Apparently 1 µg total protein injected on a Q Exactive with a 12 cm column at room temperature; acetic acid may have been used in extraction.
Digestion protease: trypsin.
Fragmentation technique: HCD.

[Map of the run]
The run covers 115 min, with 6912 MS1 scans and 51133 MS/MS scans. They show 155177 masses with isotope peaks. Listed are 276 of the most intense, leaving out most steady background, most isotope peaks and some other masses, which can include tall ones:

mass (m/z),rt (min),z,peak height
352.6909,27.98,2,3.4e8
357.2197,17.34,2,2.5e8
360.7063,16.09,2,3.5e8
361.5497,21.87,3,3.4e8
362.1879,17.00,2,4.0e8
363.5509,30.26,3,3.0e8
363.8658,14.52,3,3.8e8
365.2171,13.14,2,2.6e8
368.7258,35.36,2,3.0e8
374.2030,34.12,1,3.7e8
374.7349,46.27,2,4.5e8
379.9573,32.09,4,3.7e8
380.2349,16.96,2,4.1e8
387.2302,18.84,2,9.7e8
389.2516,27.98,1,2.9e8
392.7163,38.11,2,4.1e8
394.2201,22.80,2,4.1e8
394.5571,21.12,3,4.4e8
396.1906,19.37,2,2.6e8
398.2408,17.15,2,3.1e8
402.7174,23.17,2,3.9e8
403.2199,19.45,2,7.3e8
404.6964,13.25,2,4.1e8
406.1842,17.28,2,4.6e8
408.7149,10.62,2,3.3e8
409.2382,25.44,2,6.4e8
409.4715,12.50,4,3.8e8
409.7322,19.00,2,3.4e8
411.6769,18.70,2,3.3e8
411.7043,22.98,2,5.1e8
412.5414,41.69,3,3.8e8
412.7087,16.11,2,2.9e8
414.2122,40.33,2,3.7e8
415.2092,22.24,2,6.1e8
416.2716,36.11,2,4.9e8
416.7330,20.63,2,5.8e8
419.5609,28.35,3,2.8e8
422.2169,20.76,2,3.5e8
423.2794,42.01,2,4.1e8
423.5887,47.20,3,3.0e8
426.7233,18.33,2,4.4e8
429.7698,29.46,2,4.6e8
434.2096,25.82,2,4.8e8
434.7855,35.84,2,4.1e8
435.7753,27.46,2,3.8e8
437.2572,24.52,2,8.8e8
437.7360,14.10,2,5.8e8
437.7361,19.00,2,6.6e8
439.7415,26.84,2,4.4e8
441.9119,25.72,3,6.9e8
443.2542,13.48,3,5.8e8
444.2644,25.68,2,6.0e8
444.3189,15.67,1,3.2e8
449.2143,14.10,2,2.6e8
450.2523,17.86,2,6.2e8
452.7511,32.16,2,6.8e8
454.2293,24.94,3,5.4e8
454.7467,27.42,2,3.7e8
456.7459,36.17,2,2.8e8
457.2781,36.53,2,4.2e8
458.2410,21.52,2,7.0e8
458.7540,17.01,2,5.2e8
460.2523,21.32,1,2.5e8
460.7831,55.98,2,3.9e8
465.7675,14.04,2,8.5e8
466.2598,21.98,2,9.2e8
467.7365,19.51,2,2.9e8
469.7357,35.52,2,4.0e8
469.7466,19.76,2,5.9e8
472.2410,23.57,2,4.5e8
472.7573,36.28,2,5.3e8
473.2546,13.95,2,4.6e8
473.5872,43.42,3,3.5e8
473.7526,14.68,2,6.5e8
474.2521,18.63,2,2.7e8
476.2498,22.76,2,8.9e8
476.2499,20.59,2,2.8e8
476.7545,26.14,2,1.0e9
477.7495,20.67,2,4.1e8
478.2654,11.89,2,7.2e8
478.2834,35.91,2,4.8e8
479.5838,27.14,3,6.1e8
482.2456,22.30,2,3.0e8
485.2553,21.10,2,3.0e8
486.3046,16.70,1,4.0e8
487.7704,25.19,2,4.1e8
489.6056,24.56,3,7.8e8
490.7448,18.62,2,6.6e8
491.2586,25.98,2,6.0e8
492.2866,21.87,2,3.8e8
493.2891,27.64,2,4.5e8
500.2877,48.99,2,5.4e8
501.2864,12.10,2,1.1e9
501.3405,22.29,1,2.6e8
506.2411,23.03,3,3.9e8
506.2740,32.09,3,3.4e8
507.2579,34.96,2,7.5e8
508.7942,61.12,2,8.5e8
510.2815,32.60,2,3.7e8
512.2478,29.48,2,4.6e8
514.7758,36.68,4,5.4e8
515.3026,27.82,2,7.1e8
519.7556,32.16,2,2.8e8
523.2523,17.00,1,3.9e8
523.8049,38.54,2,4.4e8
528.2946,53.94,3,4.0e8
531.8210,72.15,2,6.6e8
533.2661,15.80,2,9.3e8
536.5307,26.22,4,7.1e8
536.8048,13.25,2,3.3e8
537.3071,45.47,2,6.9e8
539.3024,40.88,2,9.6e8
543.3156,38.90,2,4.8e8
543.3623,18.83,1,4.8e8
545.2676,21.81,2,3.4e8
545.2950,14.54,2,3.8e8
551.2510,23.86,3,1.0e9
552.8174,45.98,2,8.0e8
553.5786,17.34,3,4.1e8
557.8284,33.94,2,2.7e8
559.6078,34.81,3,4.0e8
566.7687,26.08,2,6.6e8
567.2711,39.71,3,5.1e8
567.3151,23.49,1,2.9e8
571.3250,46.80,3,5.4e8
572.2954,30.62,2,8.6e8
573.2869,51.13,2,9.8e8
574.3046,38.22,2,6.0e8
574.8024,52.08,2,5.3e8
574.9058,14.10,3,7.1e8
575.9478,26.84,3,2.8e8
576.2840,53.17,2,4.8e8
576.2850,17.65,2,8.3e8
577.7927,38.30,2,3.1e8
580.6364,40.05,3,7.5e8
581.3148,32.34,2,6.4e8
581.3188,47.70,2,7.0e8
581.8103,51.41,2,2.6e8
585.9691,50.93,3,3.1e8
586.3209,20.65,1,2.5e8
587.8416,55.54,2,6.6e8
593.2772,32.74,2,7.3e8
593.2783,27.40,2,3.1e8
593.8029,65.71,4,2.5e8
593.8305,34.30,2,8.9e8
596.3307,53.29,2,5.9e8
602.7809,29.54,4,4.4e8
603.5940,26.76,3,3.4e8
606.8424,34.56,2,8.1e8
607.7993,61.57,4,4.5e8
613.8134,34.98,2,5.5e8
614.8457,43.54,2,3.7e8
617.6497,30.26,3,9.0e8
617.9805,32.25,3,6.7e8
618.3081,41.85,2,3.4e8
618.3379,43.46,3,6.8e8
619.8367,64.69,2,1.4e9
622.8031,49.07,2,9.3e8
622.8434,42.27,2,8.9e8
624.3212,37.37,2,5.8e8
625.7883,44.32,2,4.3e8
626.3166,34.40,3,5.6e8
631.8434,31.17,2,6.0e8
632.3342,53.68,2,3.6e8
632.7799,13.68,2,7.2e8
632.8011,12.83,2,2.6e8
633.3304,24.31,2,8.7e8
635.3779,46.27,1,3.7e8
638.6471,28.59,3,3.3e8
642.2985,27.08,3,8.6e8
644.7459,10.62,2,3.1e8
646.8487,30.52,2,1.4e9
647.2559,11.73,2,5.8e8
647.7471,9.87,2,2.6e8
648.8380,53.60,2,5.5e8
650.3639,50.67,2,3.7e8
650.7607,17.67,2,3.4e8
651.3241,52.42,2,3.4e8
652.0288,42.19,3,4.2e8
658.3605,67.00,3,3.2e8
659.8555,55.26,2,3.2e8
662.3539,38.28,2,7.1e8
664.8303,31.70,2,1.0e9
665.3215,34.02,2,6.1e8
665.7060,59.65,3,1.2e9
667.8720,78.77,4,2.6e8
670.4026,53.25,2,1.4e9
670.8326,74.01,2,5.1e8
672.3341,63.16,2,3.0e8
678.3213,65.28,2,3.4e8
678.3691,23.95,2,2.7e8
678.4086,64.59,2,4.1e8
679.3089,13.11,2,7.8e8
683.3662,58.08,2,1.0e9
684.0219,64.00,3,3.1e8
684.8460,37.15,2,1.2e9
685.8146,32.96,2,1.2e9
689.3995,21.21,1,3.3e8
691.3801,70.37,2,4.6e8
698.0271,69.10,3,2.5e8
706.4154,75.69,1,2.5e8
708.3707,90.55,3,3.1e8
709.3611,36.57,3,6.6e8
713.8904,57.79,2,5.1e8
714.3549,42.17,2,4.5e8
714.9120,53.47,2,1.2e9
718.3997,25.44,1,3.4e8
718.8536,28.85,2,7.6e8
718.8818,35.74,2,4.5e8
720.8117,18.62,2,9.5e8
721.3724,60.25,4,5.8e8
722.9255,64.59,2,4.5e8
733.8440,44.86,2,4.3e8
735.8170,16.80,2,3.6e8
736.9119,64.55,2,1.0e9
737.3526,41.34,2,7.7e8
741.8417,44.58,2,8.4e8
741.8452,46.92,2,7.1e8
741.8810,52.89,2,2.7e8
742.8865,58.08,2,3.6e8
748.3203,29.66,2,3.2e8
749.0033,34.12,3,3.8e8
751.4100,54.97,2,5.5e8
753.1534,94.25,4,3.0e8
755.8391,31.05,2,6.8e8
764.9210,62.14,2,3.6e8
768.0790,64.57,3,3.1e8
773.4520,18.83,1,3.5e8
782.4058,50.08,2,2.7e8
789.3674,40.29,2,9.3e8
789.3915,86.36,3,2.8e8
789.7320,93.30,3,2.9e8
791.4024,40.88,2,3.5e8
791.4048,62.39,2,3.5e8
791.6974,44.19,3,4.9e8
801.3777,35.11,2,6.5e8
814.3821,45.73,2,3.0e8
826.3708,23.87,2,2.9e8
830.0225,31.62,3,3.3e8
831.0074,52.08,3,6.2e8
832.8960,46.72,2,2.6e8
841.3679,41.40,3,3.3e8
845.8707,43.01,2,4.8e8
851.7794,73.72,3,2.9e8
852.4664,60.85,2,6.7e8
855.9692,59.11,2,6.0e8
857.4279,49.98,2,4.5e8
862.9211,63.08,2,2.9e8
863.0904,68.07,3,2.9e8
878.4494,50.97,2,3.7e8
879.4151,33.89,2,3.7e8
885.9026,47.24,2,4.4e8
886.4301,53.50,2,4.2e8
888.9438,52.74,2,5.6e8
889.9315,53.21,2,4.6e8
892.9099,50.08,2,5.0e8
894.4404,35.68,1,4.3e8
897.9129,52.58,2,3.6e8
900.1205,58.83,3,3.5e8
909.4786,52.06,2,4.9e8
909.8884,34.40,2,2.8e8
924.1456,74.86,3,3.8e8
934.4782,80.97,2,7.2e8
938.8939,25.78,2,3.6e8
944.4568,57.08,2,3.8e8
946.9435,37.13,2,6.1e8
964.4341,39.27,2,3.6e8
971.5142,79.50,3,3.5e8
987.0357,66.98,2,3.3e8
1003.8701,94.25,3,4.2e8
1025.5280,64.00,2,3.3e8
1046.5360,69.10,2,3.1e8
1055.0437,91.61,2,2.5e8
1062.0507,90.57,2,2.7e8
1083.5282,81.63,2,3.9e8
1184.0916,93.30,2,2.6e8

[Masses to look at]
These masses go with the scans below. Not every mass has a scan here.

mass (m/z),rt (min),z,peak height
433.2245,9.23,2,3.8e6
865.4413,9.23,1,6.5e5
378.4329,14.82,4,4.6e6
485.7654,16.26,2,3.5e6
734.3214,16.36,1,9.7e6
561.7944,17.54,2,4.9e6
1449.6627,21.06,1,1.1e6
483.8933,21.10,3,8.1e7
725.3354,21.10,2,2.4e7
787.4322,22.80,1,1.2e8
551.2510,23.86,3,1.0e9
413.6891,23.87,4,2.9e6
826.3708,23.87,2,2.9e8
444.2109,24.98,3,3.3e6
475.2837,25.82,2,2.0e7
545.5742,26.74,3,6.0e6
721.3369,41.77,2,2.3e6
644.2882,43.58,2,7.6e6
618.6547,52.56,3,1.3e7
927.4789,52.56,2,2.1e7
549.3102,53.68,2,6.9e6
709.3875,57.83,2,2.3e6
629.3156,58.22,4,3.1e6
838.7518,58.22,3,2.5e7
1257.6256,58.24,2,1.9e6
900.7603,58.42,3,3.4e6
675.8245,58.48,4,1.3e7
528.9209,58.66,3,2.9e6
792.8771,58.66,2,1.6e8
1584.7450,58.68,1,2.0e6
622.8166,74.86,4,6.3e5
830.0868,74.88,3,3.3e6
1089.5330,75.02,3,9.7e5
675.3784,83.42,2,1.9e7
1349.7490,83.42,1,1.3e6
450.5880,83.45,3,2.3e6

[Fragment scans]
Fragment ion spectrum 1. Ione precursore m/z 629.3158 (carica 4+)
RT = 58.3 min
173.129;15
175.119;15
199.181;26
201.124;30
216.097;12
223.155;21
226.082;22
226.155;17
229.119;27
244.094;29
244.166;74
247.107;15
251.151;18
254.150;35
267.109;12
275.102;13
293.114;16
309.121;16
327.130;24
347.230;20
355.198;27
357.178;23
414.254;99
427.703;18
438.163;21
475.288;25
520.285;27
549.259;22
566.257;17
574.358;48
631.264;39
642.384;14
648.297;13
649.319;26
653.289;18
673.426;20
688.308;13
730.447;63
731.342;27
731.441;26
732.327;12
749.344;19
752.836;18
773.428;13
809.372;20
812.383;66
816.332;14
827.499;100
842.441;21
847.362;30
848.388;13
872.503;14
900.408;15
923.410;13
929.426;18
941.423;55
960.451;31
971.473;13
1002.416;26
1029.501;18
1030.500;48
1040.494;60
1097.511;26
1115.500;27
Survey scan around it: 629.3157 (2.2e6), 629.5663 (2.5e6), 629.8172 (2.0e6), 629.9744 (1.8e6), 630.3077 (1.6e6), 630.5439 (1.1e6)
Fragment matches: 347.230 is y3, 475.288 is y4, 574.358 is y5, 673.426 is y6, 730.447 is y7, 827.499 is y8, 414.254 is y8 2+, 244.094 is b2, 226.082 is b2-H2O, 327.130 is b3-H2O, 216.097 is a2, 254.150 is int VPG
Plausible peptides:
1) ENTEGEYSGIEHEIVPGVVQSIK	90%

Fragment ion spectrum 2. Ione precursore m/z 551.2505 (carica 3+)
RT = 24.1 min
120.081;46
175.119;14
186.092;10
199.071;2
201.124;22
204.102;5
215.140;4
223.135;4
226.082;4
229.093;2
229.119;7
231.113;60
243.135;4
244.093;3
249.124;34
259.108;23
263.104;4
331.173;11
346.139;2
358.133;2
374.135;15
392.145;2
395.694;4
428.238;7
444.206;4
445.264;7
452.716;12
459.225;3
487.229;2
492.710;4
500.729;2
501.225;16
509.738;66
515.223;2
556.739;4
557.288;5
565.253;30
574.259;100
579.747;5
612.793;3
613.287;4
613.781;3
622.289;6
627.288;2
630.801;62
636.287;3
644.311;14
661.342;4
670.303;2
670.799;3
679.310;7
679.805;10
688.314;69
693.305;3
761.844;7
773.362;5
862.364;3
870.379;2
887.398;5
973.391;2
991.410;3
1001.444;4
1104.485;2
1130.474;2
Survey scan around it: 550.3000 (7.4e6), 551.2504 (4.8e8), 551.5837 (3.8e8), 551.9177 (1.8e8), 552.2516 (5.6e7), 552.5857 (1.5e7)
Fragment matches: 175.119 is y1, 445.264 is y3, 223.135 is y3 2+, 661.342 is y5, 331.173 is y5 2+, 395.694 is y6 2+, 452.716 is y7 2+, 509.738 is y8 2+, 574.259 is y9 2+, 630.801 is y10 2+, 688.314 is y11 2+, 761.844 is y12 2+, 392.145 is b3, 862.364 is b7, 991.410 is b8, 428.238 is y3-NH3, 644.311 is y5-NH3, 773.362 is y6-NH3, 887.398 is y7-NH3, 444.206 is y7-NH3 2+, 1001.444 is y8-NH3, 500.729 is y8-H2O 2+, 501.225 is y8-NH3 2+, 1130.474 is y9-NH3, 565.253 is y9-H2O 2+, 622.289 is y10-NH3 2+, 679.310 is y11-H2O 2+, 679.805 is y11-NH3 2+, 259.108 is b2-H2O, 374.135 is b3-H2O, 973.391 is b8-H2O, 249.124 is a2, 201.124 is int DL-CO, 215.140 is int LE-CO, 226.082 is int EN-H2O, 229.093 is int NN, 229.119 is int DL, 243.135 is int LE, 244.093 is int EN, 263.104 is int FD, 358.133 is int ENN, 487.229 is int SENR, 120.081 is imm F
Plausible peptides:
1) EFDLENNESENRR	99%

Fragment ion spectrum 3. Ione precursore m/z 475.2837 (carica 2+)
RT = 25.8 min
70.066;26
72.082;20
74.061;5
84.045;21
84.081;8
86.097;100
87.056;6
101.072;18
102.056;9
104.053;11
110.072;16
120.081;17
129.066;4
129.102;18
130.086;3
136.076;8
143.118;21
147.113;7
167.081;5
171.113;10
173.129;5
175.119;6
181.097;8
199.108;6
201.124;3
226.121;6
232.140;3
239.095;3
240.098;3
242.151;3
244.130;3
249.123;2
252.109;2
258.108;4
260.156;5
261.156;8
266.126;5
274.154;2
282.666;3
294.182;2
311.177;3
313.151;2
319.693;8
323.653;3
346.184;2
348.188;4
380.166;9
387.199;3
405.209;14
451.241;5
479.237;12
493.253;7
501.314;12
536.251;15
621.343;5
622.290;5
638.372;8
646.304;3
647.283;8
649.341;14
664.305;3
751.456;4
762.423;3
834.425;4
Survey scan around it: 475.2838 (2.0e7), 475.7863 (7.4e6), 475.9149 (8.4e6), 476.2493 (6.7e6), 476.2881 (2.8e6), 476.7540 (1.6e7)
Fragment matches: 175.119 is y1, 232.140 is y2, 501.314 is y5, 638.372 is y6, 319.693 is y6 2+, 751.456 is y7, 199.108 is b2, 621.343 is y6-NH3, 311.177 is y6-NH3 2+, 181.097 is b2-H2O, 294.182 is b3-H2O, 171.113 is a2, 70.066 is imm P, 72.082 is imm V, 74.061 is imm T, 86.097 is imm L/I, 110.072 is imm H
Plausible peptides:
1) PTLHGVIGR	70%
2) anything else	30%

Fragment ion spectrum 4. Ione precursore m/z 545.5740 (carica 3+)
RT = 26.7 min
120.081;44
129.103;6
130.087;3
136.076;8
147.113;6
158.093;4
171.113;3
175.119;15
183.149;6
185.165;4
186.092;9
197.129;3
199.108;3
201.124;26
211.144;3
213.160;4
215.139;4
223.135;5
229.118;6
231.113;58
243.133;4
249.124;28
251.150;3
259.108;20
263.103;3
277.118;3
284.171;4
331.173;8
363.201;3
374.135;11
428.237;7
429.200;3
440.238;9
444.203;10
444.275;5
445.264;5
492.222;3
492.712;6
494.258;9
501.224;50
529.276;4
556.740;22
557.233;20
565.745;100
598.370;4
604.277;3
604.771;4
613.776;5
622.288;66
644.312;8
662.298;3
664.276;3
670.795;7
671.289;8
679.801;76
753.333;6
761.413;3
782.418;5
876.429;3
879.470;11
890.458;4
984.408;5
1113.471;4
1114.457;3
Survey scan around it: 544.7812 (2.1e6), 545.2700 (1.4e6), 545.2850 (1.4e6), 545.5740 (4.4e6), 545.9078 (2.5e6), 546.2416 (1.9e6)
Relative to scan 2, this peptide measures about 17.03 Da lighter. The peaks in common include that scan's y1, y3, y3 2+ and y5 2+. Shifted by that mass, divided by the ion's charge: scan 2's y7 2+ to 444.203, y8 2+ to 501.224, y9 2+ to 565.745, y10 2+ to 622.288, y11 2+ to 679.801.
Fragment matches: 175.119 is y1, 445.264 is y3, 223.135 is y3 2+, 331.173 is y5 2+, 444.203 is y7 2+, 501.224 is y8 2+, 565.745 is y9 2+, 622.288 is y10 2+, 679.801 is y11 2+, 753.333 is y12 2+, 277.118 is b2, 158.093 is y1-NH3, 428.237 is y3-NH3, 644.312 is y5-NH3, 984.408 is y8-NH3, 492.222 is y8-H2O 2+, 492.712 is y8-NH3 2+, 556.740 is y9-H2O 2+, 557.233 is y9-NH3 2+, 613.776 is y10-NH3 2+, 670.795 is y11-H2O 2+, 671.289 is y11-NH3 2+, 259.108 is b2-H2O, 374.135 is b3-H2O, 249.124 is a2, 201.124 is int DL-CO, 215.139 is int LE-CO, 229.118 is int DL, 243.133 is int LE, 263.103 is int FD, 120.081 is imm F
Plausible peptides:
1) EFDLENN[Ammonia-loss]ESENRR	70%
2) anything else	30%

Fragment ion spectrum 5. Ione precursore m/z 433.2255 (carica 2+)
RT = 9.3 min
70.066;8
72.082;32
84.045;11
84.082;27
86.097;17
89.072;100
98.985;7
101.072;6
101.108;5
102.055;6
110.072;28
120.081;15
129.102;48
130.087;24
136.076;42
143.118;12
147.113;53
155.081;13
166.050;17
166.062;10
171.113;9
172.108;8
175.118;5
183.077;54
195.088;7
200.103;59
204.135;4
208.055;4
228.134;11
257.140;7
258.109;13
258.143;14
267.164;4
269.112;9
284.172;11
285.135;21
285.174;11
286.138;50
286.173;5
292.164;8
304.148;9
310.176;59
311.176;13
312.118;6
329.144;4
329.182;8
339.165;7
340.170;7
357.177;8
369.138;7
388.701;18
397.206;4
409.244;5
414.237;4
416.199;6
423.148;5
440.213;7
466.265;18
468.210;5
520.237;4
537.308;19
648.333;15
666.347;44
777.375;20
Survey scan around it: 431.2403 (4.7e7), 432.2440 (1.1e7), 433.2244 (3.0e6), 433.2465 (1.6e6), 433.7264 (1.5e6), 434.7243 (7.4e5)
Fragment matches: 147.113 is y1, 310.176 is y2, 409.244 is y3, 466.265 is y4, 537.308 is y5, 666.347 is y6, 200.103 is b2, 329.144 is b3, 129.102 is y1-H2O, 130.087 is y1-NH3, 292.164 is y2-H2O, 648.333 is y6-H2O, 777.375 is y7-NH3, 388.701 is y7-H2O 2+, 183.077 is b2-NH3, 312.118 is b3-NH3, 172.108 is a2, 228.134 is int AGV, 258.109 is int QE, 357.177 is int EAGV, 72.082 is imm V, 84.045 is imm E-H2O, 84.082 is imm K-NH3, 101.072 is imm Q, 101.108 is imm K, 102.055 is imm E, 136.076 is imm Y
Plausible peptides:
1) AQEAGVYK	99%

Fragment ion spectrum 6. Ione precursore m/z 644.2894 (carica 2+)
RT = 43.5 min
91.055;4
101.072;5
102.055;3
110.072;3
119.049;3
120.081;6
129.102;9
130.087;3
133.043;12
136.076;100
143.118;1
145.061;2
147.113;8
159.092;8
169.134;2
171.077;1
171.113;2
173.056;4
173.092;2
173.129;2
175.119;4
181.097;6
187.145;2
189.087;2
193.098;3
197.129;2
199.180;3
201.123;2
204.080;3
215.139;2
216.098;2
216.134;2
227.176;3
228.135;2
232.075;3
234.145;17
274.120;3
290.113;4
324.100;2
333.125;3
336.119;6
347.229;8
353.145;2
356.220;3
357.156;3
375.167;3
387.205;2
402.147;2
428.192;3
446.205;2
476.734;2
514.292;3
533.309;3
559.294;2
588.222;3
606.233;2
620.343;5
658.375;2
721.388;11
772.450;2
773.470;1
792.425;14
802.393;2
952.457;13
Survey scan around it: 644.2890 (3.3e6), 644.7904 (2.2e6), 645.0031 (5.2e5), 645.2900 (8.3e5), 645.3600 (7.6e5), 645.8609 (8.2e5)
Fragment matches: 147.113 is y1, 234.145 is y2, 347.229 is y3, 533.309 is y4, 620.343 is y5, 721.388 is y6, 792.425 is y7, 952.457 is y8, 476.734 is y8 2+, 173.056 is b2, 336.119 is b3, 129.102 is y1-H2O, 130.087 is y1-NH3, 216.134 is y2-H2O, 145.061 is a2, 171.077 is int TS-H2O, 173.092 is int AT, 173.129 is int IS-CO, 189.087 is int TS, 201.123 is int IS, 204.080 is int C[Carbamidomethyl]A-CO, 232.075 is int C[Carbamidomethyl]A, 274.120 is int SW, 324.100 is int YC[Carbamidomethyl], 333.125 is int C[Carbamidomethyl]AT, 357.156 is int TSW-H2O, 375.167 is int TSW, 387.205 is int SWI, 446.205 is int ATSW, 133.043 is imm C(cam), 136.076 is imm Y, 159.092 is imm W
Plausible peptides:
1) DGYC[Carbamidomethyl]ATSWISK	99%

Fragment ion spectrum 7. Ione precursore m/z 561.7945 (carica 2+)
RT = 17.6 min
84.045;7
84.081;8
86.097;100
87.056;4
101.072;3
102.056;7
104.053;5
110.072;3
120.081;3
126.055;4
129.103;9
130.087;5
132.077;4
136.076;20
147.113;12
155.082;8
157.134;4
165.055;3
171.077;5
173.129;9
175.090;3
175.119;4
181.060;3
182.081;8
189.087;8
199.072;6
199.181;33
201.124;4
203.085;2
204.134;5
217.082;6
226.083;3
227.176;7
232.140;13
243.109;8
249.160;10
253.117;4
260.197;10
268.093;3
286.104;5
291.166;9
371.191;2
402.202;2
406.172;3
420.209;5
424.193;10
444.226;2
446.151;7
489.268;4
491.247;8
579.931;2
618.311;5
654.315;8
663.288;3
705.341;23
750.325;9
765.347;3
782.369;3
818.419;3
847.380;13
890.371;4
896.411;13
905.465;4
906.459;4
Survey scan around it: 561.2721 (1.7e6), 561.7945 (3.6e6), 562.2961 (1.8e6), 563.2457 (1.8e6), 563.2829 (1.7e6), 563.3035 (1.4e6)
Fragment matches: 147.113 is y1, 204.134 is y2, 291.166 is y3, 420.209 is y4, 491.247 is y5, 654.315 is y6, 782.369 is y7, 896.411 is y8, 227.176 is b2, 129.103 is y1-H2O, 130.087 is y1-NH3, 402.202 is y4-H2O, 765.347 is y7-NH3, 199.181 is a2, 189.087 is int ES-CO, 199.072 is int ES-H2O, 217.082 is int ES, 243.109 is int NQ, 406.172 is int NQY, 84.045 is imm E-H2O, 84.081 is imm K-NH3, 86.097 is imm L/I, 87.056 is imm N, 101.072 is imm Q, 102.056 is imm E, 136.076 is imm Y
Plausible peptides:
1) LINQYAESGK	99%

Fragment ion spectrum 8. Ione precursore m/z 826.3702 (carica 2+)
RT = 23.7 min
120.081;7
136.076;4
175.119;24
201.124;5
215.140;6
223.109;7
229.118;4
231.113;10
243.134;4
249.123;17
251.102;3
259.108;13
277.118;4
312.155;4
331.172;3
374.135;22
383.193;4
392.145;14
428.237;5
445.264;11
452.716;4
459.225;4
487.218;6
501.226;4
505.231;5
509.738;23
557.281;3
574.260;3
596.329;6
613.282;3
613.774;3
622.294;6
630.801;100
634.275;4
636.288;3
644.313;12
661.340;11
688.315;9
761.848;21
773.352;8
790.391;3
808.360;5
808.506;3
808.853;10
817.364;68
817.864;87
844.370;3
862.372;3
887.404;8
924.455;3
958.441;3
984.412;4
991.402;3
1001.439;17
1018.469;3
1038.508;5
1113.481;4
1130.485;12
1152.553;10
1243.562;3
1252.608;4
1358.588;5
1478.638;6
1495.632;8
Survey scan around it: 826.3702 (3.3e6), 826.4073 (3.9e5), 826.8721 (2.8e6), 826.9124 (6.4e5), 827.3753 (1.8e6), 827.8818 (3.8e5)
Same neutral mass as scan 2, at another charge and at about the same time. Shared peaks include scan 2's y3, y5, y7 2+, y8 2+, y9 2+, y10 2+, y11 2+ and y12 2+.
Fragment matches: 175.119 is y1, 445.264 is y3, 661.340 is y5, 452.716 is y7 2+, 1018.469 is y8, 509.738 is y8 2+, 574.260 is y9 2+, 630.801 is y10 2+, 688.315 is y11 2+, 761.848 is y12 2+, 277.118 is b2, 392.145 is b3, 505.231 is b4, 634.275 is b5, 991.402 is b8, 428.237 is y3-NH3, 557.281 is y4-NH3, 644.313 is y5-NH3, 773.352 is y6-NH3, 887.404 is y7-NH3, 1001.439 is y8-NH3, 501.226 is y8-NH3 2+, 1130.485 is y9-NH3, 1243.562 is y10-NH3, 622.294 is y10-NH3 2+, 1358.588 is y11-NH3, 259.108 is b2-H2O, 374.135 is b3-H2O, 487.218 is b4-H2O, 249.123 is a2, 817.364 is p-H2O 2+, 817.864 is p-NH3 2+, 201.124 is int DL-CO, 215.140 is int LE-CO, 229.118 is int DL, 243.134 is int LE, 120.081 is imm F
Plausible peptides:
1) EFDLENNESENRR	99%

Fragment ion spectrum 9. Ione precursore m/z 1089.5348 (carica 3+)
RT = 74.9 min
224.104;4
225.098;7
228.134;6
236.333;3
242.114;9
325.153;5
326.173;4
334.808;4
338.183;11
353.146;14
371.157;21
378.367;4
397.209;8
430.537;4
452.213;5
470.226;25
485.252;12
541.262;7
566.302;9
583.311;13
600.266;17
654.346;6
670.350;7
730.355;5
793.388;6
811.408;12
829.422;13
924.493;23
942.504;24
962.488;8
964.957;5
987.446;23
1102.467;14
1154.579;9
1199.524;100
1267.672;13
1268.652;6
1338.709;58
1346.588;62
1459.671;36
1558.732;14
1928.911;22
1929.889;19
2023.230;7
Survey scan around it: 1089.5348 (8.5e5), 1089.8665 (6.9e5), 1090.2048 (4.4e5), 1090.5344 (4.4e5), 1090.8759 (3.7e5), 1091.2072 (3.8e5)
Fragment matches: 566.302 is y4, 987.446 is y7, 1102.467 is y8, 1199.524 is y9, 600.266 is y9 2+, 1346.588 is y10, 1459.671 is y11, 1558.732 is y12, 1928.911 is y16, 964.957 is y16 2+, 225.098 is b2, 338.183 is b3, 485.252 is b4, 829.422 is b8, 942.504 is b9, 1154.579 is b11, 1267.672 is b12, 1338.709 is b13, 811.408 is b8-H2O, 924.493 is b9-H2O, 224.104 is int PGS-H2O, 242.114 is int PGS, 326.173 is int LPD, 371.157 is int PGSE, 397.209 is int PDIA, 470.226 is int PGSEV, 583.311 is int PGSEVI
Plausible peptides:
1) SHLFVSGTLPDIAPGSEVIFPDYEEEYVR	99%

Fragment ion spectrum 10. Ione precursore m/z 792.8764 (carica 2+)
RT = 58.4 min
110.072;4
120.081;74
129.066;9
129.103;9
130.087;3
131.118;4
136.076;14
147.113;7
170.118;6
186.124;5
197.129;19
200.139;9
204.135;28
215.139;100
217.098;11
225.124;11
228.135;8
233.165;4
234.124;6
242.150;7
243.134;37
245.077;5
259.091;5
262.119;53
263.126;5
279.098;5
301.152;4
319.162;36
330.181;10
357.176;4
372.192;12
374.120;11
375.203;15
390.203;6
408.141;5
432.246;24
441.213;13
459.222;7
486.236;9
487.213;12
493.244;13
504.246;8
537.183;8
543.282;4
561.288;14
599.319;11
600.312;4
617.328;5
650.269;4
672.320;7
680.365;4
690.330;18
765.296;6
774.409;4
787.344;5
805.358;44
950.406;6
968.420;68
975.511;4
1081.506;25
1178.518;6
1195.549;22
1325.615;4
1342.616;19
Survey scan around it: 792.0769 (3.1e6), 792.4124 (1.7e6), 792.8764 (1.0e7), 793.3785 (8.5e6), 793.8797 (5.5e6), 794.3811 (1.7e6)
Fragment matches: 147.113 is y1, 204.135 is y2, 319.162 is y3, 432.246 is y4, 561.288 is y5, 690.330 is y6, 805.358 is y7, 968.420 is y8, 1081.506 is y9, 1195.549 is y10, 1342.616 is y11, 243.134 is b2, 390.203 is b3, 504.246 is b4, 617.328 is b5, 129.103 is y1-H2O, 130.087 is y1-NH3, 186.124 is y2-H2O, 301.152 is y3-H2O, 543.282 is y5-H2O, 672.320 is y6-H2O, 787.344 is y7-H2O, 950.406 is y8-H2O, 1178.518 is y10-NH3, 225.124 is b2-H2O, 372.192 is b3-H2O, 486.236 is b4-H2O, 599.319 is b5-H2O, 215.139 is a2, 200.139 is int NL-CO, 228.135 is int NL, 234.124 is int FN-CO, 245.077 is int DE, 259.091 is int EE, 262.119 is int FN, 279.098 is int YD, 374.120 is int DEE, 375.203 is int IFN, 408.141 is int YDE, 537.183 is int YDEE, 120.081 is imm F, 136.076 is imm Y
Plausible peptides:
1) EIFNLYDEELDGK	99%

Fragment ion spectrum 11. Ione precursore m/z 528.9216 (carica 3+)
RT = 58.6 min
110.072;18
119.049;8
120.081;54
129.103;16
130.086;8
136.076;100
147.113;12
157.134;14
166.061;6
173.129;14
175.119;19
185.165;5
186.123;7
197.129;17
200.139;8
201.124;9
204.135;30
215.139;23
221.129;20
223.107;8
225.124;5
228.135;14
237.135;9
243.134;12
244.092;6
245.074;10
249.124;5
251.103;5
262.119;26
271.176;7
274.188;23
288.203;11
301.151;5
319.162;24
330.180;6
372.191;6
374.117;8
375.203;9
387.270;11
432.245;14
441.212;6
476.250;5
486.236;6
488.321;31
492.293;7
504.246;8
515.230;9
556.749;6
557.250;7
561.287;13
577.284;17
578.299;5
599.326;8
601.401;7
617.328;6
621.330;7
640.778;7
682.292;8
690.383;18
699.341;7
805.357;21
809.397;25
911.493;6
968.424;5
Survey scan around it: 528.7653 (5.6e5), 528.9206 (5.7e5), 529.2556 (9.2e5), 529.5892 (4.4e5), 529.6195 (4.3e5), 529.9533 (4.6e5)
Same neutral mass as scan 10, in a different charge state and at about the same time. Shared peaks include that scan's b5, y1, y2, y3, y4, y5, y7 and y8.
Fragment matches: 147.113 is y1, 204.135 is y2, 319.162 is y3, 432.245 is y4, 561.287 is y5, 805.357 is y7, 968.424 is y8, 243.134 is b2, 504.246 is b4, 617.328 is b5, 129.103 is y1-H2O, 130.086 is y1-NH3, 186.123 is y2-H2O, 301.151 is y3-H2O, 225.124 is b2-H2O, 372.191 is b3-H2O, 486.236 is b4-H2O, 215.139 is a2, 476.250 is a4, 200.139 is int NL-CO, 228.135 is int NL, 245.074 is int DE, 262.119 is int FN, 374.117 is int DEE, 375.203 is int IFN, 120.081 is imm F, 136.076 is imm Y
Plausible peptides:
1) EIFNLYDEELDGK	99%

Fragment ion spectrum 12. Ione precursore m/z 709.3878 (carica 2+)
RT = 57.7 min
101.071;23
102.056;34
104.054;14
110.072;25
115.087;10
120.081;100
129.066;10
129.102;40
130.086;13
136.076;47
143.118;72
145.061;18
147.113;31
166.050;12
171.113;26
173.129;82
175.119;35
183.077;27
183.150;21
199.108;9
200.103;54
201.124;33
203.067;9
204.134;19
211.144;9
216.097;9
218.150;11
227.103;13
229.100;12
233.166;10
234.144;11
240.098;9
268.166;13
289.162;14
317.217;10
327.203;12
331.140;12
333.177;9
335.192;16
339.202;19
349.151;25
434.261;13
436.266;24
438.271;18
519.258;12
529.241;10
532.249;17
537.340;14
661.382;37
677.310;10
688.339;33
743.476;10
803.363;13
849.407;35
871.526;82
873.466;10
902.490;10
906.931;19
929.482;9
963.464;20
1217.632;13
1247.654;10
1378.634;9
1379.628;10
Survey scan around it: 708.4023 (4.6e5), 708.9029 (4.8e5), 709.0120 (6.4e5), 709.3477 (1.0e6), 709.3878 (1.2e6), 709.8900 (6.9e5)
Fragment matches: 147.113 is y1, 234.144 is y2, 335.192 is y3, 434.261 is y4, 661.382 is y7, 871.526 is y9, 436.266 is y9 2+, 1247.654 is y13, 171.113 is b2, 129.102 is y1-H2O, 130.086 is y1-NH3, 529.241 is b6-H2O, 143.118 is a2, 268.166 is int PLG, 327.203 is int GAVV, 339.202 is int PLGA, 438.271 is int PLGAV, 537.340 is int PLGAVV, 120.081 is imm F
Plausible peptides:
1) GIGN[Deamidated]GFPLGAVVTSK	98%

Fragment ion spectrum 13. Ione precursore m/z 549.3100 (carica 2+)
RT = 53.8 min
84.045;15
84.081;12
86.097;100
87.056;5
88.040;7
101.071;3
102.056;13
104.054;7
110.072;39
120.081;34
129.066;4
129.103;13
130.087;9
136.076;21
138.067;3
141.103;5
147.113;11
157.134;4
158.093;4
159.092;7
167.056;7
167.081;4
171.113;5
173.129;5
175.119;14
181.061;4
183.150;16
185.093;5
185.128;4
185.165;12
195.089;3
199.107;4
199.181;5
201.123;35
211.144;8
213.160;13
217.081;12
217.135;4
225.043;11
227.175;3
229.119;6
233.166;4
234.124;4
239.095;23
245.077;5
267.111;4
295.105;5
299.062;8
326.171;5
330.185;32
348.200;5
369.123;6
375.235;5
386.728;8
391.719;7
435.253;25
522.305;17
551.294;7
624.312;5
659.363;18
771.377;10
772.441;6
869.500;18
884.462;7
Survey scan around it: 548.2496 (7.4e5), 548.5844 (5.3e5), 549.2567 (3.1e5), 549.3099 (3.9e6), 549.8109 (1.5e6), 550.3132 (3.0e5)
Fragment matches: 175.119 is y1, 375.235 is y3, 522.305 is y4, 659.363 is y5, 330.185 is y5 2+, 772.441 is y6, 386.728 is y6 2+, 869.500 is y7, 435.253 is y7 2+, 229.119 is b2, 326.171 is b3, 158.093 is y1-NH3, 88.040 is a1, 201.123 is a2, 183.150 is int LP-CO, 211.144 is int LP, 86.097 is imm L/I, 110.072 is imm H, 120.081 is imm F
Plausible peptides:
1) DLPLHFSIR	99%

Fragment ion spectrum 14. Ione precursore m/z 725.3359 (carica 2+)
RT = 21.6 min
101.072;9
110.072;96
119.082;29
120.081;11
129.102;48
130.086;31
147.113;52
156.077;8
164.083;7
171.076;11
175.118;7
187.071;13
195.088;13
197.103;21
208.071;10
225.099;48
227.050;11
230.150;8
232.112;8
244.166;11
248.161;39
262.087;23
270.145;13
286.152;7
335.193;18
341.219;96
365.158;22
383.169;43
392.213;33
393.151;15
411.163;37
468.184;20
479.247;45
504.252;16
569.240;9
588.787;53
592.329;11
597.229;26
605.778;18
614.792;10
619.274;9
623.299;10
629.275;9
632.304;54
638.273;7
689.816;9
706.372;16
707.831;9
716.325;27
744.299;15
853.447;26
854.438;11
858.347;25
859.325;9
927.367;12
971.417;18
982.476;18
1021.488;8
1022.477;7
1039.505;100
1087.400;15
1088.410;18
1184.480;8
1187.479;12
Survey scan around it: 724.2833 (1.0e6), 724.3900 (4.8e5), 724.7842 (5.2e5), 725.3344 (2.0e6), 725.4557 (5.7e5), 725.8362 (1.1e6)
Fragment matches: 147.113 is y1, 248.161 is y2, 335.193 is y3, 392.213 is y4, 479.247 is y5, 592.329 is y6, 706.372 is y7, 853.447 is y8, 982.476 is y9, 1039.505 is y10, 588.787 is y11 2+, 632.304 is y12 2+, 689.816 is y13 2+, 187.071 is b2, 411.163 is b4, 468.184 is b5, 597.229 is b6, 744.299 is b7, 858.347 is b8, 971.417 is b9, 129.102 is y1-H2O, 130.086 is y1-NH3, 230.150 is y2-H2O, 1021.488 is y10-H2O, 1022.477 is y10-NH3, 623.299 is y12-H2O 2+, 393.151 is b4-H2O, 383.169 is a4, 716.325 is p-H2O 2+, 195.088 is int HG, 197.103 is int SH-CO, 225.099 is int SH, 110.072 is imm H, 120.081 is imm F
Plausible peptides:
1) ADSHGEFNLSGSTK	99%

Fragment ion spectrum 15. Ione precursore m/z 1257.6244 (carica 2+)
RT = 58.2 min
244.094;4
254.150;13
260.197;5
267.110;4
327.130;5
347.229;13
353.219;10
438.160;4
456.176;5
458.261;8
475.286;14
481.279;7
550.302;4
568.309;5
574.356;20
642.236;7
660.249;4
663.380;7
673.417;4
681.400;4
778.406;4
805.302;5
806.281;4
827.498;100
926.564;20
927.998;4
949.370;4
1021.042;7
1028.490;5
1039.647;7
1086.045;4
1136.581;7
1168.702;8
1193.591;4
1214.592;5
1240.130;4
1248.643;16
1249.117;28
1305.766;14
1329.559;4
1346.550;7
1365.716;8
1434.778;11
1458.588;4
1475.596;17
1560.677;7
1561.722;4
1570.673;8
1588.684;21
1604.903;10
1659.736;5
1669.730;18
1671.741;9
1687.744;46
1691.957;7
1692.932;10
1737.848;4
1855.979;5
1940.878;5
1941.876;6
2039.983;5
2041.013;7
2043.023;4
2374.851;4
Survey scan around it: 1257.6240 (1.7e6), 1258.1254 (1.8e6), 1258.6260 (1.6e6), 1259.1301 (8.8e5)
The same neutral mass as scan 1, at another charge and at about the same time. The peaks in common include scan 1's b2, y3, y4, y5, y6 and y8.
Fragment matches: 260.197 is y2, 347.229 is y3, 475.286 is y4, 574.356 is y5, 673.417 is y6, 827.498 is y8, 926.564 is y9, 1039.647 is y10, 1168.702 is y11, 1305.766 is y12, 1434.778 is y13, 1604.903 is y15, 1691.957 is y16, 927.998 is y17 2+, 1021.042 is y19 2+, 244.094 is b2, 660.249 is b6, 1346.550 is b12, 1475.596 is b13, 1588.684 is b14, 1687.744 is b15, 1940.878 is b18, 2039.983 is b19, 458.261 is y4-NH3, 327.130 is b3-H2O, 456.176 is b4-H2O, 642.236 is b6-H2O, 805.302 is b7-H2O, 806.281 is b7-NH3, 949.370 is b9-H2O, 1458.588 is b13-NH3, 1570.673 is b14-H2O, 1669.730 is b15-H2O, 1560.677 is a14, 1249.117 is p-NH3 2+, 254.150 is int VPG, 267.110 is int EH, 353.219 is int VPGV, 481.279 is int PGVVQ, 568.309 is int PGVVQS, 1941.876 is b18 13C
Plausible peptides:
1) ENTEGEYSGIEHEIVPGVVQSIK	99%

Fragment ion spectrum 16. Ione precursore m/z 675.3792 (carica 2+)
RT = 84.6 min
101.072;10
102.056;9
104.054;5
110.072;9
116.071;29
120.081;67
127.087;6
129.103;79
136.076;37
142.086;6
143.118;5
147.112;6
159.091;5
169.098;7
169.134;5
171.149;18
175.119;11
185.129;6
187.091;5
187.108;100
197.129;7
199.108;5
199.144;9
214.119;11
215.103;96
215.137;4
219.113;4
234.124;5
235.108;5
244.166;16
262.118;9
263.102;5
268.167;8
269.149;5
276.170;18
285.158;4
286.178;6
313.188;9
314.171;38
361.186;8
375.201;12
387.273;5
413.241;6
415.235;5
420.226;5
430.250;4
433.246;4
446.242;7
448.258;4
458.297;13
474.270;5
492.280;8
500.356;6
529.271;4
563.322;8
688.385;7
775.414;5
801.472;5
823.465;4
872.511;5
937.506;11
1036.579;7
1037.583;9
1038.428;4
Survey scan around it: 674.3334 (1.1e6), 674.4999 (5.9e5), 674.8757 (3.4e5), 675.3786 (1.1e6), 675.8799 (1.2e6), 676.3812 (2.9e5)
Fragment matches: 116.071 is y1, 244.166 is y2, 492.280 is y4, 563.322 is y5, 823.465 is y7, 937.506 is y8, 1036.579 is y9, 215.103 is b2, 314.171 is b3, 413.241 is b4, 474.270 is y4-H2O, 187.108 is a2, 286.178 is a3, 171.149 is int VV-CO, 185.129 is int LA, 199.144 is int VV, 214.119 is int VN, 234.124 is int NF-CO, 262.118 is int NF, 276.170 is int FK, 313.188 is int VVN, 361.186 is int VNF, 375.201 is int NFL, 433.246 is int FLAT, 446.242 is int NFLA, 448.258 is int ATFK, 120.081 is imm F, 1037.583 is y9 13C
Plausible peptides:
1) DVVVNFLATFKP	99%

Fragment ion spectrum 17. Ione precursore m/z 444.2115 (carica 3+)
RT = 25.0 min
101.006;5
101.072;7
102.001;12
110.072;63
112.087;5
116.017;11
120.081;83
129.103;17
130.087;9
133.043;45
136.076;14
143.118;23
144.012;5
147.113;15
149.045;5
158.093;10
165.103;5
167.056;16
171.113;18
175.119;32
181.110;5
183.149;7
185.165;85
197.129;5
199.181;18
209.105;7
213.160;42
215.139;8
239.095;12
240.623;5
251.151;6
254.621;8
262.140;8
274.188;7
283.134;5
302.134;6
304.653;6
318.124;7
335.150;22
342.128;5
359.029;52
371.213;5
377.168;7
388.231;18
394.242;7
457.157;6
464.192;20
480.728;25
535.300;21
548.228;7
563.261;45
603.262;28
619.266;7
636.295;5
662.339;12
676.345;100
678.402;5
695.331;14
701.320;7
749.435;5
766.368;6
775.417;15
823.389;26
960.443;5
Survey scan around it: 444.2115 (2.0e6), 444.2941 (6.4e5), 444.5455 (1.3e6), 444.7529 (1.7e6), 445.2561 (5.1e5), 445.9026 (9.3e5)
Fragment matches: 175.119 is y1, 274.188 is y2, 388.231 is y3, 535.300 is y4, 695.331 is y5, 766.368 is y6, 823.389 is y7, 960.443 is y8, 480.728 is y8 2+, 254.621 is b4 2+, 283.134 is b5 2+, 636.295 is b6, 158.093 is y1-NH3, 133.043 is a1, 110.072 is imm H, 112.087 is imm R-NH3, 120.081 is imm F
Plausible peptides:
1) C[Carbamidomethyl]PLHGAC[Carbamidomethyl]FNVR	99%

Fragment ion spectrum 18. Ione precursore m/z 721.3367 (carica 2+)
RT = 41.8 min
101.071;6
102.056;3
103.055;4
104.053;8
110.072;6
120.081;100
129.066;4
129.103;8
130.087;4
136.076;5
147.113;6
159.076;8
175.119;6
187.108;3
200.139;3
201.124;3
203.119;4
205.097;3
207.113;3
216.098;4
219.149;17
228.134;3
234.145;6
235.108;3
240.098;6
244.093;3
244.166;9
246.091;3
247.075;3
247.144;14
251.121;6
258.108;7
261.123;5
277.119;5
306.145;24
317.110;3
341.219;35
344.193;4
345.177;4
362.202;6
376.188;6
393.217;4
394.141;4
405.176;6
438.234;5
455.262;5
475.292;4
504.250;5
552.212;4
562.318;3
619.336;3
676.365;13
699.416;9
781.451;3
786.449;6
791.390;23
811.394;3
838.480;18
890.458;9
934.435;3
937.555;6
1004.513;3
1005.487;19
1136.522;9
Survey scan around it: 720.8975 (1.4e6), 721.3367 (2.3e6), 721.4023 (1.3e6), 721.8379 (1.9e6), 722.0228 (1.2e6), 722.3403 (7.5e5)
Fragment matches: 147.113 is y1, 234.145 is y2, 362.202 is y3, 475.292 is y4, 562.318 is y5, 619.336 is y6, 676.365 is y7, 791.390 is y8, 890.458 is y9, 1005.487 is y10, 1136.522 is y11, 159.076 is b2, 306.145 is b3, 552.212 is b5, 129.103 is y1-H2O, 130.087 is y1-NH3, 344.193 is y3-H2O, 345.177 is y3-NH3, 201.124 is int SL, 205.097 is int GF, 216.098 is int QS, 247.075 is int MD, 317.110 is int DGGS, 394.141 is int FMD, 101.071 is imm Q, 104.053 is imm M, 120.081 is imm F
Plausible peptides:
1) TGFMDVDGGSLQSK	99%
Probable second peptide in the scan: VFEQVGGGLVNPPK (2+), giving 244.166 is y2, 247.144 is b2, 341.219 is y3, 376.188 is b3, 455.262 is y4, 838.480 is y9

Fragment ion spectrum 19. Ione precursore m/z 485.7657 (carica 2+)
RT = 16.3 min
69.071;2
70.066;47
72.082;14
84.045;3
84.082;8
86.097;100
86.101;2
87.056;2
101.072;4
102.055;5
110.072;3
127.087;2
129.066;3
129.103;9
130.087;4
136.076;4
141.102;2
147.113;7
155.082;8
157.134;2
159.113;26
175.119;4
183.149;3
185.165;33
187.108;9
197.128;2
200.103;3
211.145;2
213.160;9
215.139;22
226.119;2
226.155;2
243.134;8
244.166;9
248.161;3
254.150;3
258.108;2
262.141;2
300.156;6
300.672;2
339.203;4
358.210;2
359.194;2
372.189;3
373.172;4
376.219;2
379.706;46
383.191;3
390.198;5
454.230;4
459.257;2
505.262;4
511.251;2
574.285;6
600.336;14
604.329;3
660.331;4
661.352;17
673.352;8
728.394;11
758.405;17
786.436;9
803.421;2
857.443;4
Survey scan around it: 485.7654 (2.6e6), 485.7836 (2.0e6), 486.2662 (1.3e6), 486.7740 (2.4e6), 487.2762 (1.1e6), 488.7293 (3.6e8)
Fragment matches: 147.113 is y1, 262.141 is y2, 390.198 is y3, 600.336 is y5, 300.672 is y5 2+, 728.394 is y7, 857.443 is y8, 243.134 is b2, 300.156 is b3, 129.103 is y1-H2O, 130.087 is y1-NH3, 372.189 is y3-H2O, 373.172 is y3-NH3, 215.139 is a2, 129.066 is int GA, 183.149 is int PI-CO, 211.145 is int PI, 226.119 is int GAP, 258.108 is int EGA, 339.203 is int PIQ, 454.230 is int PIQD, 70.066 is imm P, 84.045 is imm E-H2O, 84.082 is imm K-NH3, 86.097 is imm L/I, 101.072 is imm Q, 102.055 is imm E
Plausible peptides:
1) LEGAPIQDK	99%

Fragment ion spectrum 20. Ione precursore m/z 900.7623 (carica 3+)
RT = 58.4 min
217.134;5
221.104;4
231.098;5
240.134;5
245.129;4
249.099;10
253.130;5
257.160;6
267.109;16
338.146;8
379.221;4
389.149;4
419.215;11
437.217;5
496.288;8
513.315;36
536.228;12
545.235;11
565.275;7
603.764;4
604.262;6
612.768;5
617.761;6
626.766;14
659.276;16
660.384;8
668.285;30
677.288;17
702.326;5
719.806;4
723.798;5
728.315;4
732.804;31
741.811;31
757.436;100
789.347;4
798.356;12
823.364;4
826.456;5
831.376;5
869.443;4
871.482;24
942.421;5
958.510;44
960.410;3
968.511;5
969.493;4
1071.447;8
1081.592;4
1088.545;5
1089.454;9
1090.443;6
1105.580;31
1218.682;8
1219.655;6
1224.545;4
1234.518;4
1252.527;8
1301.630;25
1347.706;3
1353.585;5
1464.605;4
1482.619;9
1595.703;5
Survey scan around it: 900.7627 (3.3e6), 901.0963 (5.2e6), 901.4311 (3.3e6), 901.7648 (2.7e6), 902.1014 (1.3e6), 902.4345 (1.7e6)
Fragment matches: 513.315 is y5, 257.160 is y5 2+, 660.384 is y6, 757.436 is y7, 379.221 is y7 2+, 871.482 is y8, 958.510 is y9, 1105.580 is y10, 1347.706 is y12, 267.109 is b2, 338.146 is b3, 437.217 is b4, 565.275 is b5, 702.326 is b6, 831.376 is b7, 960.410 is b8, 1089.454 is b9, 545.235 is b9 2+, 1252.527 is b10, 626.766 is b10 2+, 1353.585 is b11, 677.288 is b11 2+, 1482.619 is b12, 741.811 is b12 2+, 1595.703 is b13, 798.356 is b13 2+, 496.288 is y5-NH3, 1088.545 is y10-NH3, 249.099 is b2-H2O, 1071.447 is b9-H2O, 536.228 is b9-H2O 2+, 1234.518 is b10-H2O, 617.761 is b10-H2O 2+, 668.285 is b11-H2O 2+, 1464.605 is b12-H2O, 732.804 is b12-H2O 2+, 789.347 is b13-H2O 2+, 217.134 is int PF-CO, 231.098 is int TE, 240.134 is int PAA, 245.129 is int PF
Plausible peptides:
1) EHAVQHEEEYTELFSNPFPAAVR	99%

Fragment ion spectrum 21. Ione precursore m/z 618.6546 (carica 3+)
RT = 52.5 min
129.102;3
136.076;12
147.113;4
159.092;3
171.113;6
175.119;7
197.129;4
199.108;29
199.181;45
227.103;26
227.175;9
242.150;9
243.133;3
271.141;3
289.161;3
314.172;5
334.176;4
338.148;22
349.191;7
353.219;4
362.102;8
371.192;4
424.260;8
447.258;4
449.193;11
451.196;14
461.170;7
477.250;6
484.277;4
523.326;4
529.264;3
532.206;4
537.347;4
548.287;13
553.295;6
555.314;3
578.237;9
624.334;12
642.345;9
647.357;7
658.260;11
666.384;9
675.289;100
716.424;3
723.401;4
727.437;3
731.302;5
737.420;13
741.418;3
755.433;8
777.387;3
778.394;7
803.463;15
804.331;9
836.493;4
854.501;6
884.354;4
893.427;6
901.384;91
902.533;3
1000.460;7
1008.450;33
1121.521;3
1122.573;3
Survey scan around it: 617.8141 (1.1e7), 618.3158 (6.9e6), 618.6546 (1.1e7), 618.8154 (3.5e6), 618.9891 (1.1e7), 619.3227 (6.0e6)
Fragment matches: 175.119 is y1, 289.161 is y2, 449.193 is y3, 578.237 is y4, 675.289 is y5, 338.148 is y5 2+, 804.331 is y6, 901.384 is y7, 451.196 is y7 2+, 1000.460 is y8, 171.113 is b2, 242.150 is b3, 484.277 is b5, 555.314 is b6, 642.345 is b7, 755.433 is b8, 854.501 is b9, 658.260 is y5-NH3, 884.354 is y7-NH3, 624.334 is b7-H2O, 737.420 is b8-H2O, 836.493 is b9-H2O, 727.437 is a8, 197.129 is int VP, 199.108 is int PE-CO, 227.103 is int PE, 243.133 is int LE, 314.172 is int ALE, 371.192 is int GALE
Plausible peptides:
1) LGALEASIVVPEPEC[Carbamidomethyl]NR	99%

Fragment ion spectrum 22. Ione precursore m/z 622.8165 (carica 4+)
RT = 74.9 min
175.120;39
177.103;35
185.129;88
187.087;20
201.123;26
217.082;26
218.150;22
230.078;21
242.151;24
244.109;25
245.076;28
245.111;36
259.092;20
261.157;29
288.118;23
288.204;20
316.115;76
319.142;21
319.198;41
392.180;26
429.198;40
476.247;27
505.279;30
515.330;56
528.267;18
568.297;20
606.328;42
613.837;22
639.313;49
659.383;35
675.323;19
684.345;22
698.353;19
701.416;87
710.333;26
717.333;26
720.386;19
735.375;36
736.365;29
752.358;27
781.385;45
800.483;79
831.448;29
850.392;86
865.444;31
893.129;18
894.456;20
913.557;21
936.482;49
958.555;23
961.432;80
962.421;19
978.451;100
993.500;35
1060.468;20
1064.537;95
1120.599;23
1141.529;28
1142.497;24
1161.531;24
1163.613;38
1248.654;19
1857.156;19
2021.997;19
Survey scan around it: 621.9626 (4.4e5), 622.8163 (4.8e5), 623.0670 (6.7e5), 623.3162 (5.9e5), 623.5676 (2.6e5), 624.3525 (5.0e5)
Fragment matches: 218.150 is y2, 319.198 is y3, 505.279 is y4, 606.328 is y5, 735.375 is y6, 850.392 is y7, 978.451 is y8, 1141.529 is y9, 185.129 is b2, 936.482 is b9, 1120.599 is b11, 1248.654 is b12, 201.123 is y2-NH3, 961.432 is y8-NH3, 1064.537 is y18-H2O 2+
Plausible peptides:
1) AIASDDLLHLAQVYQDETWTAK	99%

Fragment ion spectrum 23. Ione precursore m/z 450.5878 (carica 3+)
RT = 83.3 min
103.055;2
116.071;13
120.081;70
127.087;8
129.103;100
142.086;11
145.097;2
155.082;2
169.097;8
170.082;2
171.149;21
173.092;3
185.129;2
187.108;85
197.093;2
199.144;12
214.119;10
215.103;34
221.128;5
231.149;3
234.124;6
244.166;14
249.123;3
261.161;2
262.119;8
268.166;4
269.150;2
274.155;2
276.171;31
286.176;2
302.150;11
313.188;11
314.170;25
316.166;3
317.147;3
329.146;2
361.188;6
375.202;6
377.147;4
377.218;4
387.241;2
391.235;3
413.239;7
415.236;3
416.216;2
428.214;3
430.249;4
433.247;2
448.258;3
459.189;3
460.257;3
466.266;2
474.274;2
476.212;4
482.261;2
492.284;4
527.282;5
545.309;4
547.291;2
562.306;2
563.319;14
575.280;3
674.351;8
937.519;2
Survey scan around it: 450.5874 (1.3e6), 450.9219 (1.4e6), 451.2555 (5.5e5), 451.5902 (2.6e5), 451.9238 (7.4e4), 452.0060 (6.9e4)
Same neutral mass as scan 16, at another charge. Recurring here: that scan's b2, b3, b4, y1, y2, y4, y5 and y8.
Fragment matches: 116.071 is y1, 244.166 is y2, 391.235 is y3, 492.284 is y4, 563.319 is y5, 937.519 is y8, 215.103 is b2, 314.170 is b3, 413.239 is b4, 527.282 is b5, 674.351 is b6, 474.274 is y4-H2O, 545.309 is y5-H2O, 460.257 is y8-H2O 2+, 197.093 is b2-H2O, 187.108 is a2, 286.176 is a3, 145.097 is int AT-CO, 155.082 is int AT-H2O, 171.149 is int VV-CO, 173.092 is int AT, 185.129 is int LA, 199.144 is int VV, 214.119 is int VN, 221.128 is int TF-CO, 234.124 is int NF-CO, 249.123 is int TF, 261.161 is int FL, 262.119 is int NF, 276.171 is int FK, 313.188 is int VVN, 361.188 is int VNF, 375.202 is int NFL, 377.218 is int TFK, 433.247 is int FLAT, 448.258 is int ATFK, 120.081 is imm F
Plausible peptides:
1) DVVVNFLATFKP	99%

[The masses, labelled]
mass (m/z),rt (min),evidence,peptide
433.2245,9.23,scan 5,AQEAGVYK
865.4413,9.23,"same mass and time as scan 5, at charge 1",AQEAGVYK
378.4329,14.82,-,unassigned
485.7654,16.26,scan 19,LEGAPIQDK
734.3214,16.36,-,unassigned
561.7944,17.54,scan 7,LINQYAESGK
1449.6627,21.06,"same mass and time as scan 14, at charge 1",ADSHGEFNLSGSTK
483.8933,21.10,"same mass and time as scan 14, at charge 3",ADSHGEFNLSGSTK
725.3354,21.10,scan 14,ADSHGEFNLSGSTK
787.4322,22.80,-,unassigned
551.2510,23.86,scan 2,EFDLENNESENRR
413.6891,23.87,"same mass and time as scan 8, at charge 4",EFDLENNESENRR
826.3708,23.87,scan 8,EFDLENNESENRR
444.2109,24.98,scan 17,C[Carbamidomethyl]PLHGAC[Carbamidomethyl]FNVR
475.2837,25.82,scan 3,PTLHGVIGR (uncertain)
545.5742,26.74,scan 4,EFDLENN[Ammonia-loss]ESENRR (uncertain)
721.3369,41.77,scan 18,TGFMDVDGGSLQSK
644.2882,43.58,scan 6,DGYC[Carbamidomethyl]ATSWISK
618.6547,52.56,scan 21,LGALEASIVVPEPEC[Carbamidomethyl]NR
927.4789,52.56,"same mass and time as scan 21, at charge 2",LGALEASIVVPEPEC[Carbamidomethyl]NR
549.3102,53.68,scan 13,DLPLHFSIR
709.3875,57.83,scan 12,GIGN[Deamidated]GFPLGAVVTSK
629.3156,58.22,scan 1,ENTEGEYSGIEHEIVPGVVQSIK
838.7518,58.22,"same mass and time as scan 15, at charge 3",ENTEGEYSGIEHEIVPGVVQSIK
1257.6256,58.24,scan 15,ENTEGEYSGIEHEIVPGVVQSIK
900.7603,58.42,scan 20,EHAVQHEEEYTELFSNPFPAAVR
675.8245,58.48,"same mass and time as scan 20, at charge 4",EHAVQHEEEYTELFSNPFPAAVR
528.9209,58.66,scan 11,EIFNLYDEELDGK
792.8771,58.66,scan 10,EIFNLYDEELDGK
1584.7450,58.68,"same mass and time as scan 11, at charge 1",EIFNLYDEELDGK
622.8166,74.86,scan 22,AIASDDLLHLAQVYQDETWTAK
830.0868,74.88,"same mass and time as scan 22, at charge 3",AIASDDLLHLAQVYQDETWTAK
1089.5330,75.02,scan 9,SHLFVSGTLPDIAPGSEVIFPDYEEEYVR
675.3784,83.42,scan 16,DVVVNFLATFKP
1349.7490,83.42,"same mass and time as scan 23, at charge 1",DVVVNFLATFKP
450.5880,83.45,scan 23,DVVVNFLATFKP